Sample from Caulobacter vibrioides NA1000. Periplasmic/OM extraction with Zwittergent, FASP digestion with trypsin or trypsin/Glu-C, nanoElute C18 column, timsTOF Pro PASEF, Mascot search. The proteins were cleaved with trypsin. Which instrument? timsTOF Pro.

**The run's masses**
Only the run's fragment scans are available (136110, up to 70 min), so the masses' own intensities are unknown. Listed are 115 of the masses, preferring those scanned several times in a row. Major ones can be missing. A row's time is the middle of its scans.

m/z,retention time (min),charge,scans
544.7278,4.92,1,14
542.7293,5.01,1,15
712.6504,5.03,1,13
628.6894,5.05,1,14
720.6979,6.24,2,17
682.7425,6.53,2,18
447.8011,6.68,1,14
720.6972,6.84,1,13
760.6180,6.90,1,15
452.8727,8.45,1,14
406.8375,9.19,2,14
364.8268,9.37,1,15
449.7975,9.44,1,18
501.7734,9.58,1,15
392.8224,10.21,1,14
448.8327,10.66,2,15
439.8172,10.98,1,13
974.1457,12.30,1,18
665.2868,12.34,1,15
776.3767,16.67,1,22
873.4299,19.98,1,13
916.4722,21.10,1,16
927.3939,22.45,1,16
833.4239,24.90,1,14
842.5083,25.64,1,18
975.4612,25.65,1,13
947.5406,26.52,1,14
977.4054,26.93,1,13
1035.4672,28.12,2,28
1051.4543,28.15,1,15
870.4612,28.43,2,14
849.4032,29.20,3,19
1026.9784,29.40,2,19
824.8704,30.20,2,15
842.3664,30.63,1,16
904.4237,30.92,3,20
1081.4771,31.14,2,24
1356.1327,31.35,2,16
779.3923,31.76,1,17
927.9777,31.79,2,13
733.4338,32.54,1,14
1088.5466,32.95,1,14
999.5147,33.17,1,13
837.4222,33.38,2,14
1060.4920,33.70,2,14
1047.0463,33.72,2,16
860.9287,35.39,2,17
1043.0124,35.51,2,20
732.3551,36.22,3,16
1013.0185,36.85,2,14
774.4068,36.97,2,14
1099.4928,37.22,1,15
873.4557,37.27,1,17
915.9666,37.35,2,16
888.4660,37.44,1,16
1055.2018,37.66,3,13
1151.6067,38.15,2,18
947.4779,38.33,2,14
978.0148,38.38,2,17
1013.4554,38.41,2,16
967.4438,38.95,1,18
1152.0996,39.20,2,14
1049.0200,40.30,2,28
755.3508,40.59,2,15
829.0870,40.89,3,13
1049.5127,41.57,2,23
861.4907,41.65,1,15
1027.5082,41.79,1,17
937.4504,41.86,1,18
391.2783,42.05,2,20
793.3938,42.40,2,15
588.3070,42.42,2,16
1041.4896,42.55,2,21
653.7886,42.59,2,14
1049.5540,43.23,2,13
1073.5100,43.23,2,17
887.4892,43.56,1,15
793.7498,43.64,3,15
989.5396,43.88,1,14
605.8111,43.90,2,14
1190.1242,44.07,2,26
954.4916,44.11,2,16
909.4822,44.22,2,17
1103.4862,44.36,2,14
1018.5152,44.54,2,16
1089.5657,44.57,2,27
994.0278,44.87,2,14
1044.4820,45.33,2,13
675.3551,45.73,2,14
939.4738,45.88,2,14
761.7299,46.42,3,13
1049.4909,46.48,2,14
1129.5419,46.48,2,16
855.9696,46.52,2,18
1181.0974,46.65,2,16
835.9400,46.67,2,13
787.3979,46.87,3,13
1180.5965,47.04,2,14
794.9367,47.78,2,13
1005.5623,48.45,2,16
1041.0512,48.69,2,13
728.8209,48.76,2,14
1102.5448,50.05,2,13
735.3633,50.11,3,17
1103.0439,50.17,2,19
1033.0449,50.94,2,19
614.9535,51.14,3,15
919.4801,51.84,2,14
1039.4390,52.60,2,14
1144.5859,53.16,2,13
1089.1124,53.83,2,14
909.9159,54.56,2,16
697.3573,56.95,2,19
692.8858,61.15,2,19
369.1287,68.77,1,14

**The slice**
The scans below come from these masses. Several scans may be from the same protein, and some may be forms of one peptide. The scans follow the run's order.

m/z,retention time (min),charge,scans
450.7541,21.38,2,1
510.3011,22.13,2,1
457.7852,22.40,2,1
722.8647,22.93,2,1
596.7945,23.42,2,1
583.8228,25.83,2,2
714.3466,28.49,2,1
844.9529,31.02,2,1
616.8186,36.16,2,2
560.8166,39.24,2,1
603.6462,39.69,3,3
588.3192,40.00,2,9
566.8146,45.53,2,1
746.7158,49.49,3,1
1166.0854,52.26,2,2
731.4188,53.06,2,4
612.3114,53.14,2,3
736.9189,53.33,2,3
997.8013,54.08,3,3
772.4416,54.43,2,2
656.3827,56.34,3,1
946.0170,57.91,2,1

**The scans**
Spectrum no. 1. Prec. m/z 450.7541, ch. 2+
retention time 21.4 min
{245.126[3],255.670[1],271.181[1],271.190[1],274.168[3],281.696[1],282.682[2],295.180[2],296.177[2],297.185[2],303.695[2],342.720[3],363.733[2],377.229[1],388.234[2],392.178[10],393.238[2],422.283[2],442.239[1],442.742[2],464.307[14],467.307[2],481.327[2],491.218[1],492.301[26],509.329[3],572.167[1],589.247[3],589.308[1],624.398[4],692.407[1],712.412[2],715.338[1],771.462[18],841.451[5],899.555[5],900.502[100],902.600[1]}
Best match: RRPVPFE
Match confidence: 90%
Labelled peaks:
900.502  precursor
492.301  b4-17
392.178  y3
509.329  b4
393.238  b3-17
295.180  b5-17^2
303.695  b5^2
377.229  b6^2
442.239  precursor-17^2

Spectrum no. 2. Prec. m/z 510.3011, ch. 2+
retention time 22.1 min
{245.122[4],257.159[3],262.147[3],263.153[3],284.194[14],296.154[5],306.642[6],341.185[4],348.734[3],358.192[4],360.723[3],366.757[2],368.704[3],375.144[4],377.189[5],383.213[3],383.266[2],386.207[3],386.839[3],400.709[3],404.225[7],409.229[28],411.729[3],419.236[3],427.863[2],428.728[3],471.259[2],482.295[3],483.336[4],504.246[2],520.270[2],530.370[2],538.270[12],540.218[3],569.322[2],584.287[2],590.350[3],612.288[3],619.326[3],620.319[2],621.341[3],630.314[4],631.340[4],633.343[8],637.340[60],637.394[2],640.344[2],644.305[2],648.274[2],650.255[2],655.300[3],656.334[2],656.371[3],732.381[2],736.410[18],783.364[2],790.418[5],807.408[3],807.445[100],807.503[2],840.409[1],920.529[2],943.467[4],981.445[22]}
Best match: VIAVVQ[+0.9840]PHR
Match confidence: 99%
Labelled peaks:
807.445  y7
637.340  y5
409.229  y3
736.410  y6
284.194  b3
538.270  y4
404.225  y7^2
790.418  y7-17
368.704  y6^2
620.319  y5-17
383.266  b4
920.529  y8

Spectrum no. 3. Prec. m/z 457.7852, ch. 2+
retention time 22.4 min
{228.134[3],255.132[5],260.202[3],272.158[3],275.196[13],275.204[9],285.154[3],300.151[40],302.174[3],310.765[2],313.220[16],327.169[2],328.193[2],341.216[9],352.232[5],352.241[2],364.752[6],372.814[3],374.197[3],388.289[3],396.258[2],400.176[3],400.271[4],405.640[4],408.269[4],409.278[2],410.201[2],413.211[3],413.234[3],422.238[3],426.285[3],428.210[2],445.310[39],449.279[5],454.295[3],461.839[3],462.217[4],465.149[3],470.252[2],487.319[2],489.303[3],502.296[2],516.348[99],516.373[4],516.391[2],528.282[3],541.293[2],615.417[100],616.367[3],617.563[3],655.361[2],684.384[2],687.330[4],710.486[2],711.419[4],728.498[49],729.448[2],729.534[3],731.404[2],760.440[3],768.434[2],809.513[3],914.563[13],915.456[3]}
Best match: DALVAGLKK
Match confidence: 99%
Labelled peaks:
615.417  y6
516.348  y5
728.498  y7
300.151  b3
445.310  y4
914.563  precursor
341.216  internal LVAG
275.204  y2
364.752  y7^2
400.271  y8^2
228.134  internal VAG
272.158  a3
388.289  y3
470.252  b5

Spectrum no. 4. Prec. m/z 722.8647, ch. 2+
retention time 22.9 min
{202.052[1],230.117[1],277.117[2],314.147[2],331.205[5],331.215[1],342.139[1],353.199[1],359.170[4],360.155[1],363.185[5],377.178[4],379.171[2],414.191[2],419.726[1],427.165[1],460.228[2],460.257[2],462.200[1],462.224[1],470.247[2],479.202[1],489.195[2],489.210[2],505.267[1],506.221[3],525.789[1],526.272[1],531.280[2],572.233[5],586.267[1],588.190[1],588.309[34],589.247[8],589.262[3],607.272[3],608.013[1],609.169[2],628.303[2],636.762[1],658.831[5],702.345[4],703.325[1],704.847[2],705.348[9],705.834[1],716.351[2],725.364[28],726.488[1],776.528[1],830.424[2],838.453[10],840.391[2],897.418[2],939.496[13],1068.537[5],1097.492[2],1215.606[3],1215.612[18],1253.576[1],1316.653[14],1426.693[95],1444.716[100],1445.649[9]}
Best match: QTFETLHGAEGVR
Match confidence: 99%
Labelled peaks:
1444.716  precursor
588.309  y6
725.364  y7
1215.612  y11
1316.653  y12
939.496  y9
838.453  y8
1068.537  y10
658.831  y12^2
363.185  y7^2
331.205  y3
377.178  b3
359.170  b3-18
702.345  b6-18
506.221  b4
589.262  b5-18
607.272  b5
840.391  b7-17
531.280  y5
489.195  b4-17
460.257  y4
470.247  y9^2
277.117  internal FE
1097.492  b10-17
897.418  b8-17
1253.576  b12-17
526.272  y10-17^2
230.117  b2
360.155  b3-17
419.726  y8^2
586.267  b11^2
703.325  b6-17

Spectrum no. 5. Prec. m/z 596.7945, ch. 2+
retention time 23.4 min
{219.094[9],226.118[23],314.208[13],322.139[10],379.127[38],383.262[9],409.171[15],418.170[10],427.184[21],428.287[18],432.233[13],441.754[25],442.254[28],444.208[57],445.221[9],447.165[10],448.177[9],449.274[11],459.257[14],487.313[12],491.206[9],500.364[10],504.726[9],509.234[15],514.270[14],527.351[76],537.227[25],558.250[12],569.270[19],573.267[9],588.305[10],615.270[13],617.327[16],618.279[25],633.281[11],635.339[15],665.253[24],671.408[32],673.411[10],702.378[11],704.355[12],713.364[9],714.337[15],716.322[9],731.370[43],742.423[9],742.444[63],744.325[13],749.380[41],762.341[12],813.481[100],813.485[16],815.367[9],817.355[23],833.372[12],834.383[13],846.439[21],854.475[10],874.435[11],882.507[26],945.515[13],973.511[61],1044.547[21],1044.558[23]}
Best match: LVTYGTNPQAE
Match confidence: 99%
Labelled peaks:
444.208  y4
731.370  b7-18
749.380  b7
427.184  y4-17
846.439  b8
617.327  b6-18
635.339  b6
459.257  b4-18
314.208  b3
558.250  y5
322.139  internal TYG
219.094  y2
716.322  y7

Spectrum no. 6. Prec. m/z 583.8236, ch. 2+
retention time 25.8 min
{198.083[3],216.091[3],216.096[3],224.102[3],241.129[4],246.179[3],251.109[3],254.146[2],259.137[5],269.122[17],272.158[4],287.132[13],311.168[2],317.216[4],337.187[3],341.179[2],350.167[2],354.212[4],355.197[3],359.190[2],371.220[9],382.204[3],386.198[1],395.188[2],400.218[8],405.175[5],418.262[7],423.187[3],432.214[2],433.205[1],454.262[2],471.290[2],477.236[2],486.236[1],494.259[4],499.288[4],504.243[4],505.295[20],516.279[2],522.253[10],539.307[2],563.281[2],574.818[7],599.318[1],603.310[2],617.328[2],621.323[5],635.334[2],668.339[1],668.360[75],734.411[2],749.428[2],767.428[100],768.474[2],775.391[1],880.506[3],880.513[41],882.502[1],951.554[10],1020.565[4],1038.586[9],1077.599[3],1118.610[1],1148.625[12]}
Best match: GASAIVYSTAVK
Match confidence: 99%
Labelled peaks:
767.428  y7
668.360  y6
880.513  y8
505.295  y5
269.122  b4-18
287.132  b4
951.554  y9
1038.586  y10
400.218  b5
418.262  y4
574.818  precursor-18^2
259.137  a4
499.288  b6
1020.565  y10-18
317.216  y3
272.158  internal SAI
423.187  internal YSTA
198.083  b3-18
382.204  b5-18
216.096  b3
246.179  y2
359.190  internal STAV
749.428  y7-18
471.290  a6

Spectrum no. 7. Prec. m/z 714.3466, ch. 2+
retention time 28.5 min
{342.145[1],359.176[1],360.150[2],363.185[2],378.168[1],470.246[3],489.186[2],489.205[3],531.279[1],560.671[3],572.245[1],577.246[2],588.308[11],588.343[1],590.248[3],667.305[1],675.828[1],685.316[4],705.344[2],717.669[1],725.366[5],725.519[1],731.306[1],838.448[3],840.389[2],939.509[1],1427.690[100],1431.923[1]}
Compared with scan 4, the neutral mass is about 17.04 Da lighter. The peaks in common include scan 4's y5, y6, y7, y7^2, y8, y9 and y9^2. Shifted by that mass: scan 4's b3 to 360.150, b5 to 590.248.
Best match: [-17.0265]-QTFETLHGAEGVR
Match confidence: 99%
Labelled peaks:
1427.690  precursor
588.308  y6
725.366  y7
685.316  b6-18
838.448  y8
590.248  b5
470.246  y9^2
489.205  b4
363.185  y7^2
705.344  precursor-18^2
840.389  b7
360.150  b3
939.509  y9
531.279  y5
572.245  b5-18
342.145  b3-18

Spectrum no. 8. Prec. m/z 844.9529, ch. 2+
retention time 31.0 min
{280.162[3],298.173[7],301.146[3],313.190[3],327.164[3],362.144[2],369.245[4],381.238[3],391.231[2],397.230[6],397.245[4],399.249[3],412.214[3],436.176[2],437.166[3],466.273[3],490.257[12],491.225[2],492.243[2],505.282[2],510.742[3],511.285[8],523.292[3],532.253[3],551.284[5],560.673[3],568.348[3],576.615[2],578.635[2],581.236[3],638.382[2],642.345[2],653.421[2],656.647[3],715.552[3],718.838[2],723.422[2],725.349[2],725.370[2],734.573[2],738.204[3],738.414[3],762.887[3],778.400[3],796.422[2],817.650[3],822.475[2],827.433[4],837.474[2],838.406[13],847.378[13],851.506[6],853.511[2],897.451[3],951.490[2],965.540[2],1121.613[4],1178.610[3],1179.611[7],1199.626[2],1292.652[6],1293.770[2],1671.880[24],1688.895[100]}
Best match: PTVVNGGIINAYGTNAK
Match confidence: 99%
Labelled peaks:
1688.895  precursor
838.406  y8
490.257  y5
511.285  b5
298.173  b3
1292.652  y13
851.506  b9
551.284  b6-17
397.245  b4
1121.613  y11
1178.610  y12
280.162  b3-18
738.414  b8
951.490  y9
1199.626  b12
965.540  b10
796.422  y16^2

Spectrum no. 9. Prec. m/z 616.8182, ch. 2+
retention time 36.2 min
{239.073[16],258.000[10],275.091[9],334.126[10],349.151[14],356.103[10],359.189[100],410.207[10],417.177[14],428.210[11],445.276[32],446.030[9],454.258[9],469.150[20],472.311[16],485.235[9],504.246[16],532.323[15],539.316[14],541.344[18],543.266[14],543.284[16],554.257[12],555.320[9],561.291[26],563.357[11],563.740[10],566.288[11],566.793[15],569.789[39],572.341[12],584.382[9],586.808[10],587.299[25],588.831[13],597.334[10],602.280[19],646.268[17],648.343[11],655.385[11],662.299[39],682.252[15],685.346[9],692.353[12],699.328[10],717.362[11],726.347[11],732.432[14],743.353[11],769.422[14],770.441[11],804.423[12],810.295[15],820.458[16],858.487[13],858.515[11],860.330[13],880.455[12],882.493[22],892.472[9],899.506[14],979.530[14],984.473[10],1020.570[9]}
Best match: STVAIVTNIDAE
Match confidence: 40%
Labelled peaks:
359.189  b4
662.299  y6
882.493  b9-17
769.422  b8-17
899.506  b9
743.353  y7-18
334.126  y3
454.258  b5-18

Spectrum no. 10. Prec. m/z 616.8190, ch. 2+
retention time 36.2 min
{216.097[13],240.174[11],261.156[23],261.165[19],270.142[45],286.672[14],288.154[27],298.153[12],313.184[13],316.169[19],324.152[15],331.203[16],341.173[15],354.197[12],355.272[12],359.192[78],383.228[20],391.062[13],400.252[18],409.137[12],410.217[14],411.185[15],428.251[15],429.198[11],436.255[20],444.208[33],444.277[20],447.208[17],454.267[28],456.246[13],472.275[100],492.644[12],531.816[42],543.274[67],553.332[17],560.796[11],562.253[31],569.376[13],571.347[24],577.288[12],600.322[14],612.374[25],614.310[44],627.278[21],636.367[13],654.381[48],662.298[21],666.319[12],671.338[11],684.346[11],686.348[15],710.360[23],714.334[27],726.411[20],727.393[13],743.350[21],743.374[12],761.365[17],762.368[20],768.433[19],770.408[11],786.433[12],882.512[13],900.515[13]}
Best match: STVAIVTNIDAE
Match confidence: 80%
Labelled peaks:
472.275  b5
359.192  b4
654.381  b7-18
270.142  b3-18
444.208  internal TNID
454.267  b5-18
288.154  b3
571.347  b6
743.350  y7-18
662.298  y6
553.332  b6-18
761.365  y7
447.208  y4
428.251  internal IVTN
786.433  b8
429.198  y4-18

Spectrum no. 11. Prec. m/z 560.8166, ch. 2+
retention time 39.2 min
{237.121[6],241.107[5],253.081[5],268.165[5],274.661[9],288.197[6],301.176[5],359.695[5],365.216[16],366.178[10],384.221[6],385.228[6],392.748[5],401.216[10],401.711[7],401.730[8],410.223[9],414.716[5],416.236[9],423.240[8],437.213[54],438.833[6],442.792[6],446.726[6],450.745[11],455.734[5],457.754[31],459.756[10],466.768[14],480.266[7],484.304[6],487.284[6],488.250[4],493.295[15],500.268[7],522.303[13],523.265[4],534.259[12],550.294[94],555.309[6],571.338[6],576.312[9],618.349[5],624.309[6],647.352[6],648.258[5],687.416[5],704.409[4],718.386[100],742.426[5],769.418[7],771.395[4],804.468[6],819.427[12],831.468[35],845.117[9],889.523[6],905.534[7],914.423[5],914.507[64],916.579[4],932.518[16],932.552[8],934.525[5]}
Best match: ALHDIPALTVA
Match confidence: 98%
Labelled peaks:
718.386  b7
550.294  b5
914.507  b9-18
437.213  b4
831.468  b8
457.754  b9-18^2
932.518  b9
466.768  b9^2
522.303  a5
366.178  internal LHD
459.756  y9-18^2
416.236  b8^2
647.352  b6
571.338  y6
359.695  b7^2

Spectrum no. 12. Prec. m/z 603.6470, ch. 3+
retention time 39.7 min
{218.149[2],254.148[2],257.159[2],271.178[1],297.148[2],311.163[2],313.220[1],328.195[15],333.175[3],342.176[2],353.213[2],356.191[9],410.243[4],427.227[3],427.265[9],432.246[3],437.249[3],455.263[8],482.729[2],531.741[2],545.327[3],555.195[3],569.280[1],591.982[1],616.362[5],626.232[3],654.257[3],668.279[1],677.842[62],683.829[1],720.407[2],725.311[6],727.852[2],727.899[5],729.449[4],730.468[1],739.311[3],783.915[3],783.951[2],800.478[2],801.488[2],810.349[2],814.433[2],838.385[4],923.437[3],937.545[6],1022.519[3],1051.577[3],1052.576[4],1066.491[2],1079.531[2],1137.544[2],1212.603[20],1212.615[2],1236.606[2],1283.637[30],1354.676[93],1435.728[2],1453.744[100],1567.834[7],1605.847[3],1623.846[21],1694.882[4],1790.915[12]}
Best match: GGAGLVAAC[+57.0215]DHALALVDAK
Match confidence: 99%
Labelled peaks:
1453.744  y14
1354.676  y13
677.842  y13^2
1283.637  y12
1623.846  y16
1212.603  y11
328.195  a5
356.191  b5
427.265  a6
455.263  b6
937.545  y9
616.362  y6
1052.576  y10
1694.882  y17
729.449  y7
333.175  y3
1605.847  y16-18
432.246  y4
783.915  y15^2
437.249  b6-18
545.327  y5
531.741  b12-18^2
1435.728  y14-18
218.149  y2
800.478  y8

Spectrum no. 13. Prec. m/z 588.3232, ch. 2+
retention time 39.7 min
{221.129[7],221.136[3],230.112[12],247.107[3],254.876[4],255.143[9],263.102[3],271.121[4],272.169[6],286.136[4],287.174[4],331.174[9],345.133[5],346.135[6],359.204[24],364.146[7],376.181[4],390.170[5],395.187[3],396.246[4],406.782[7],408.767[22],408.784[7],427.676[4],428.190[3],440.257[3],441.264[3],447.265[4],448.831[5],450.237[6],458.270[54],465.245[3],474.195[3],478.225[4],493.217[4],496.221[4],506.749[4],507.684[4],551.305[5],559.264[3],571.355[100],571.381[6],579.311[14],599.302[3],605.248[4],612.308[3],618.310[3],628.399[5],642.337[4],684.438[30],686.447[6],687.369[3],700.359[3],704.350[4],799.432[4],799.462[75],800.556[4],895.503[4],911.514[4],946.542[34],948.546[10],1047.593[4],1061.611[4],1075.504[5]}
Best match: GATFDIIVSPR
Match confidence: 99%
Labelled peaks:
571.355  y5
799.462  y7
458.270  y4
946.542  y8
684.438  y6
359.204  y3
579.311  precursor-18^2
230.112  b3
255.143  y2-17
272.169  y2
551.305  y10-17^2
1047.593  y9
799.432  b8-18
263.102  internal FD
474.195  b5-18
700.359  b7-18
440.257  y4-18

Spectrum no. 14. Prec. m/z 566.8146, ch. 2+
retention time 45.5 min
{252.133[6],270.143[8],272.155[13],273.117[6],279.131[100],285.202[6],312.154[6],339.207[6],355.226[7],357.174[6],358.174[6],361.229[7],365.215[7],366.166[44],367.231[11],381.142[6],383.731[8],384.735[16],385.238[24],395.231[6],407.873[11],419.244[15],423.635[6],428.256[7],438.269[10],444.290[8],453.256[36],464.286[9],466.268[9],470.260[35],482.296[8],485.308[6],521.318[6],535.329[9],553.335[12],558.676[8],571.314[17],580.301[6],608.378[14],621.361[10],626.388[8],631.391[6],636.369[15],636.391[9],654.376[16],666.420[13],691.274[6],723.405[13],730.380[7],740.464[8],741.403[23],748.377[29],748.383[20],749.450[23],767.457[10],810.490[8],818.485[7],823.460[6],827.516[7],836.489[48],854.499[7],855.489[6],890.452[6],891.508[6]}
Best match: LGLTPATISPY
Match confidence: 99%
Labelled peaks:
279.131  y2
836.489  b9-18
366.166  y3
470.260  internal PATIS
385.238  b4
749.450  b8-18
748.383  y7
654.376  b7
636.369  b7-18
553.335  b6
367.231  b4-18
767.457  b8
535.329  b6-18
464.286  b5-18
270.143  internal TPA
482.296  b5
626.388  a7
854.499  b9
730.380  y7-18
252.133  internal TPA-18
580.301  y5

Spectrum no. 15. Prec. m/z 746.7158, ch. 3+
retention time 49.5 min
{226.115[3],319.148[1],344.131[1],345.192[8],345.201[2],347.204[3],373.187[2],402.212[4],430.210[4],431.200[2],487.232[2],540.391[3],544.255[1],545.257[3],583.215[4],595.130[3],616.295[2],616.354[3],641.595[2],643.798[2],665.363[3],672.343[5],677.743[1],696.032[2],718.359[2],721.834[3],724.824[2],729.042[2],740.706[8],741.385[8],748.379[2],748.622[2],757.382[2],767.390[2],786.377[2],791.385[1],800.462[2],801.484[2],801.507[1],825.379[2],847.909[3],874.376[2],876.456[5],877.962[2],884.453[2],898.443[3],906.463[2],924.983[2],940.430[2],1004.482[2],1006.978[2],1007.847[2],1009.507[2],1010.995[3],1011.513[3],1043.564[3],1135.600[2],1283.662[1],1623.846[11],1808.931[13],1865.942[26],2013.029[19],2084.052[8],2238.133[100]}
Against scan 12, this peptide measures about 429.21 Da heavier. Recurring here: that scan's y6, y12 and y16. Moved by the same mass: that scan's b6 to 884.453 (b11 here).
Best match: GPAFGGGAGLVAAC[+57.0215]DHALALVDAK
Match confidence: 90%
Labelled peaks:
2238.133  precursor
1865.942  y20
2013.029  y21
1808.931  y19
1623.846  y16
2084.052  y22
740.706  precursor-18^3
345.192  a4
876.456  y18^2
430.210  b5
402.212  a5
1010.995  b22^2
226.115  b3
616.354  y6
924.983  y20-17^2
487.232  b6
884.453  b11
373.187  b4
718.359  y14-18^2
767.390  b10-18
544.255  b7
1283.662  y12

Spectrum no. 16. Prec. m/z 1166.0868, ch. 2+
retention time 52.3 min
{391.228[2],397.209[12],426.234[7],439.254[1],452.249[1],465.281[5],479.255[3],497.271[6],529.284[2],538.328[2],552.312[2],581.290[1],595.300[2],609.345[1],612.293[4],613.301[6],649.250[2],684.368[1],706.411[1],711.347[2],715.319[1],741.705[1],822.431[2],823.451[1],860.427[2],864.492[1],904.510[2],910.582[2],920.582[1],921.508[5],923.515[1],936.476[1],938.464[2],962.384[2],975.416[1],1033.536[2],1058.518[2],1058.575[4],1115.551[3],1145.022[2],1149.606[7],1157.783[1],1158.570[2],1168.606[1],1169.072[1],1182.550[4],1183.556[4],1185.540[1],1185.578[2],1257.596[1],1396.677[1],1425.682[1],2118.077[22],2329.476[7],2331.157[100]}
Best match: TNPIADPIVEVPDTDAMSPLVH
Match confidence: 90%
Labelled peaks:
2331.157  precursor
397.209  internal PIAD
426.234  b4
1149.606  b11
497.271  b5
921.508  b9
465.281  y4
612.293  b6
1183.556  y11 isotope
1182.550  y11
479.255  b5-18
1115.551  y21^2
552.312  y5
1033.536  b10-17
822.431  b8
1058.518  y20^2
860.427  y16^2
439.254  internal PIVE

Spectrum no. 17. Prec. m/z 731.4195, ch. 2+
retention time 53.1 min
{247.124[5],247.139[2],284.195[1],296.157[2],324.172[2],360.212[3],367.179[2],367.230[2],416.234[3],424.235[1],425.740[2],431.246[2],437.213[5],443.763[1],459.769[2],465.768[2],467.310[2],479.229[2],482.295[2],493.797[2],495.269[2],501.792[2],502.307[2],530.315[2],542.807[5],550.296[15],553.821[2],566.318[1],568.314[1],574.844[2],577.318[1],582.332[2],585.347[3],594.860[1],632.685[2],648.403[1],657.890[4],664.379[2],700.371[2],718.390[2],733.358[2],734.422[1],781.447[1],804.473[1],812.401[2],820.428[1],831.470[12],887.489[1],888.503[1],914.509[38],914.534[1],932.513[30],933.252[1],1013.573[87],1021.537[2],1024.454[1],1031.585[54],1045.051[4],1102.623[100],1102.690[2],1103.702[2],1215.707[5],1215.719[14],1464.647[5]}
Relative to scan 11, the neutral mass is about 341.21 Da heavier. The peaks in common include scan 11's b4, b5, b7, b8, b8^2 and b9.
Best match: ALHDIPALTVALVE
Match confidence: 99%
Labelled peaks:
1102.623  b11
1013.573  b10-18
1031.585  b10
914.509  b9-18
932.513  b9
550.296  b5
831.470  b8
437.213  b4
542.807  b11-18^2
1215.707  b12
247.124  y2
657.890  b13^2
360.212  y3
416.234  b8^2
530.315  y5
718.390  b7
482.295  internal PALTV
431.246  y4
700.371  b7-18
284.195  internal VAL

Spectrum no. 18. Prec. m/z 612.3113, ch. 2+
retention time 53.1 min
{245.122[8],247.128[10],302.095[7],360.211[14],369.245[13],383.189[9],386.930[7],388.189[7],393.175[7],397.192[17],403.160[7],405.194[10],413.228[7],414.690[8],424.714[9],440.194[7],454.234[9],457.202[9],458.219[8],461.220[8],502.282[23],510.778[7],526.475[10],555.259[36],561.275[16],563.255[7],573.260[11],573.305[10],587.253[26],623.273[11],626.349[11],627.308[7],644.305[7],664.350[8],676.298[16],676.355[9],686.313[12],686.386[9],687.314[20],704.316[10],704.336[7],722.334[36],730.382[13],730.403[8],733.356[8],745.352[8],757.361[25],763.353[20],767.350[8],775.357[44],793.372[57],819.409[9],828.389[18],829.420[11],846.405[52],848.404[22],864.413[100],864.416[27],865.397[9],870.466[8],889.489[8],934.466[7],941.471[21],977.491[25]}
Best match: TTTTSMVAALLD
Match confidence: 99%
Labelled peaks:
864.413  b9
793.372  b8
846.405  b9-18
775.357  b8-18
722.334  b7
977.491  b10
502.282  y5
360.211  y3
369.245  internal AALL
623.273  b6
247.128  y2
405.194  b4

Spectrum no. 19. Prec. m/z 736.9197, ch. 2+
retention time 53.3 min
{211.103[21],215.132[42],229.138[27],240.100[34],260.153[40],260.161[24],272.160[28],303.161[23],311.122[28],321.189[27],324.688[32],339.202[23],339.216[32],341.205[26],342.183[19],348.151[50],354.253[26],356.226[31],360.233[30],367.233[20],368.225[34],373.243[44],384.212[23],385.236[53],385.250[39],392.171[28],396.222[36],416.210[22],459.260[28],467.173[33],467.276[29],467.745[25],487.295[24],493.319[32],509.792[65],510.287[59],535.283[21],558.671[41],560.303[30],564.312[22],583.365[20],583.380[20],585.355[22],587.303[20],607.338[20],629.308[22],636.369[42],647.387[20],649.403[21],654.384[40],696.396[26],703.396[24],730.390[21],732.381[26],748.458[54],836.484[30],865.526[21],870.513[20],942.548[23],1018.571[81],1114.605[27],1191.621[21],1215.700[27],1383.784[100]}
Best match: LGLTPATISPYVIQ
Match confidence: 80%
Labelled peaks:
636.369  b7-18
654.384  b7
385.250  b4
836.484  b9-18
1114.605  b11
260.161  y2
367.233  b4-18

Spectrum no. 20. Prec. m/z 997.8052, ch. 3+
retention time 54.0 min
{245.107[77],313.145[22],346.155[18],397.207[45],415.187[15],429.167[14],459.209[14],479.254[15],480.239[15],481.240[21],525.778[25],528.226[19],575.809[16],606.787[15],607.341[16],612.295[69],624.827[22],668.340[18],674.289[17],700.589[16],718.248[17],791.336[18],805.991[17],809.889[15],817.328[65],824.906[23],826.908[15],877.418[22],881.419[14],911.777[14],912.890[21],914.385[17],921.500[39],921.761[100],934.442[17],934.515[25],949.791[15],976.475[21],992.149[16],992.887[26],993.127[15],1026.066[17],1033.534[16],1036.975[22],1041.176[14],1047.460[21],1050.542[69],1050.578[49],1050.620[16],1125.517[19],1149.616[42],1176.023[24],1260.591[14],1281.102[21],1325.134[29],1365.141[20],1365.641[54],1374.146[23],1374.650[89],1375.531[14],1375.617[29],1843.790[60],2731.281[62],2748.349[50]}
Against scan 16, the neutral mass is about 660.23 Da heavier. The peaks in common include scan 16's b6, b9 and b11. Shifted by that mass: scan 16's y4 to 1125.517 (y10 here).
Best match: TNPIADPIVEVPDTDAMSPLVHMDSTPE
Match confidence: 90%
Labelled peaks:
612.295  b6
1050.542  b10
1365.641  b26-17^2
397.207  internal PIAD
1149.616  b11
921.500  b9
1374.146  b26^2
313.145  b3
912.890  y17-18^2
1365.141  b26-18^2
1125.517  y10
346.155  y3
607.341  internal PIADPI
1033.534  b10-17
480.239  b5-17
415.187  y4-18
606.787  y11^2
479.254  b5-18

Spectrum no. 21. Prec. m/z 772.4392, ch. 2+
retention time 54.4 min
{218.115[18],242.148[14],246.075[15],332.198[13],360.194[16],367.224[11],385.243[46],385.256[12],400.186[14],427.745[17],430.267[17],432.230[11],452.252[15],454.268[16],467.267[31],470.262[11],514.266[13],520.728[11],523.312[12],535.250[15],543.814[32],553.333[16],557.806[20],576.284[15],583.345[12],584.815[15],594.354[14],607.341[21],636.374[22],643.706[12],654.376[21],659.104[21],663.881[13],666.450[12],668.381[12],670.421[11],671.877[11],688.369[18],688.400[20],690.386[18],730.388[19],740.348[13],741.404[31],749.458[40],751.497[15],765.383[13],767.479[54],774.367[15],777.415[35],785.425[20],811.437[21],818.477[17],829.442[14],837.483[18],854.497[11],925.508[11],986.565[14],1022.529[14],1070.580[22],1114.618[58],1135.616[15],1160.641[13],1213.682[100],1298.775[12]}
Against scan 14, this peptide measures about 411.25 Da heavier. The peaks in common include that scan's b4, b6, b7 and b9. Shifted by that mass: that scan's y2 to 690.386 (y6 here), y3 to 777.415 (y7 here).
Best match: LGLTPATISPYVIQA
Match confidence: 99%
Labelled peaks:
1213.682  b12
1114.618  b11
767.479  b8
385.243  b4
749.458  b8-18
777.415  y7
636.374  b7-18
654.376  b7
690.386  y6
218.115  y2
430.267  y4
553.333  b6
360.194  internal PYV
470.262  internal PATIS
854.497  b9

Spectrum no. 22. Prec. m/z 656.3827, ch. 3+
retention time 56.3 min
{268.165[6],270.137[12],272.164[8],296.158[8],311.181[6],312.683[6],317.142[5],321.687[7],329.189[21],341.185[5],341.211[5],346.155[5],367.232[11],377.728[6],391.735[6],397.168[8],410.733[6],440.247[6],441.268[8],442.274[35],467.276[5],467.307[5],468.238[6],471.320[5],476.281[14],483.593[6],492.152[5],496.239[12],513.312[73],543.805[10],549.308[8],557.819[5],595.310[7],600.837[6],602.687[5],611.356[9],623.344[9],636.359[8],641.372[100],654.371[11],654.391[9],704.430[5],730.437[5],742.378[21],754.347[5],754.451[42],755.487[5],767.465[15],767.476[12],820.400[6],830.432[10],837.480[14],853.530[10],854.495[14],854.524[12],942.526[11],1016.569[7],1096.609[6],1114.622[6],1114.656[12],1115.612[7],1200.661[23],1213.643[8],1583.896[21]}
Relative to scan 21, this peptide measures about 423.26 Da heavier. Recurring here: that scan's b7, b8, b9 and b11. Moved by the same mass: scan 21's y2 to 641.372 (y6 here), y4 to 853.530 (y8 here), y7 to 1200.661 (y11 here).
Best match: LGLTPATISPYVIQALGPR
Match confidence: 99%
Labelled peaks:
641.372  y6
513.312  y5
754.451  y7
442.274  y4
1200.661  y11
329.189  y3
767.465  b8
854.495  b9
367.232  b4-18
853.530  y8
654.391  b7
636.359  b7-18
1016.569  y9
268.165  internal LGP
1114.622  b11
377.728  y7^2
600.837  y11^2
1096.609  b11-18
312.683  y6-17^2
311.181  y3-18

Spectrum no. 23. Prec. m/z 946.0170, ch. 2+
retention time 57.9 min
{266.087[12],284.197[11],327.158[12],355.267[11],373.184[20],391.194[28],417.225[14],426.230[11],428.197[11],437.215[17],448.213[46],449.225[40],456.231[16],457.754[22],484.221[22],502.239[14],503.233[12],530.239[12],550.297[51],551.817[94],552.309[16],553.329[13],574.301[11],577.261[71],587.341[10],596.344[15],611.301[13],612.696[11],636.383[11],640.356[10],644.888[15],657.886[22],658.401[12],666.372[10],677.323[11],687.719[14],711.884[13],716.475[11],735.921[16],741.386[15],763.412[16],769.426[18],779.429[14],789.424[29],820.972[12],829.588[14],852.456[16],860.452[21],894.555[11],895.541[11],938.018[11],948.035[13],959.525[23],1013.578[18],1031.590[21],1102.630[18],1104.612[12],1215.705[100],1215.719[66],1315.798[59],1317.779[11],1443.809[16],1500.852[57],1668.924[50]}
Against scan 17, the neutral mass is about 429.20 Da heavier. Recurring here: that scan's b4, b5, b10, b11, b12 and b13^2. Moved by the same mass: scan 17's y3 to 789.424 (y8 here), y4 to 860.452 (y9 here), y5 to 959.525 (y10 here).
Best match: ALHDIPALTVALVEGPAFG
Match confidence: 99%
Labelled peaks:
1215.705  b12
551.817  b11^2
577.261  y6
1500.852  b15
550.297  b5
1668.924  b17
448.213  y5
789.424  y8
391.194  y4
959.525  y10
457.754  b9-18^2
657.886  b13^2
860.452  y9
1031.590  b10
1013.578  b10-18
1102.630  b11
437.215  b4
1443.809  b14
284.197  internal VAL

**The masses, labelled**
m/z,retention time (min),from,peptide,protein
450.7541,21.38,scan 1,RRPVPFE,murC
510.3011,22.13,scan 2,VIAVVQ[+0.9840]PHR,murC
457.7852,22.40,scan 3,DALVAGLKK,murC
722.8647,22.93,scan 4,QTFETLHGAEGVR,Methylglutaconyl-CoA hydratase (A0A0H3CA75)
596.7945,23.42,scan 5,LVTYGTNPQAE,murC
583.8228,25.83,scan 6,GASAIVYSTAVK,murC
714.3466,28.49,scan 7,[-17.0265]-QTFETLHGAEGVR,Methylglutaconyl-CoA hydratase (A0A0H3CA75)
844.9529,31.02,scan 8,PTVVNGGIINAYGTNAK,murC
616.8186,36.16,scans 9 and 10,STVAIVTNIDAE (uncertain),"murC, if the peptide is right"
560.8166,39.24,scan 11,ALHDIPALTVA,Methylglutaconyl-CoA hydratase (A0A0H3CA75)
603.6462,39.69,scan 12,GGAGLVAAC[+57.0215]DHALALVDAK,Methylglutaconyl-CoA hydratase (A0A0H3CA75)
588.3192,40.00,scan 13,GATFDIIVSPR,murC
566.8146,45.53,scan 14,LGLTPATISPY,Methylglutaconyl-CoA hydratase (A0A0H3CA75)
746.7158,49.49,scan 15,GPAFGGGAGLVAAC[+57.0215]DHALALVDAK,Methylglutaconyl-CoA hydratase (A0A0H3CA75)
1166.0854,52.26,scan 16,TNPIADPIVEVPDTDAMSPLVH,Methylglutaconyl-CoA hydratase (A0A0H3CA75)
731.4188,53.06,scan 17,ALHDIPALTVALVE,Methylglutaconyl-CoA hydratase (A0A0H3CA75)
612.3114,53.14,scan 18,TTTTSMVAALLD,murC
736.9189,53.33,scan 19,LGLTPATISPYVIQ (uncertain),"Methylglutaconyl-CoA hydratase (A0A0H3CA75), if the peptide is right"
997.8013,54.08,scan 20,TNPIADPIVEVPDTDAMSPLVHMDSTPE,Methylglutaconyl-CoA hydratase (A0A0H3CA75)
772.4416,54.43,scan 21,LGLTPATISPYVIQA,Methylglutaconyl-CoA hydratase (A0A0H3CA75)
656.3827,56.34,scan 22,LGLTPATISPYVIQALGPR,Methylglutaconyl-CoA hydratase (A0A0H3CA75)
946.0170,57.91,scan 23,ALHDIPALTVALVEGPAFG,Methylglutaconyl-CoA hydratase (A0A0H3CA75)

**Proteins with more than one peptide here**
- Scans 1, 2, 3, 5, 6, 8, 13 and 18: 8 peptides of UDP-N-acetylmuramate--L-alanine ligase (murC, B8H086). These scans cover residues 5-11, 71-82, 124-135, 141-157, 240-250, 262-272, 364-372 and 412-420 of its 473 residues. Scans 9 and 10 may belong here too.
- Scans 4, 7, 11, 12, 14, 15, 16, 17, 20, 21, 22 and 23: 11 peptides of Methylglutaconyl-CoA hydratase (CCNA_02251, A0A0H3CA75). These scans cover residues 2-29, 55-67, 111-148 and 156-174 of its 279 residues. Scan 19 may belong here too.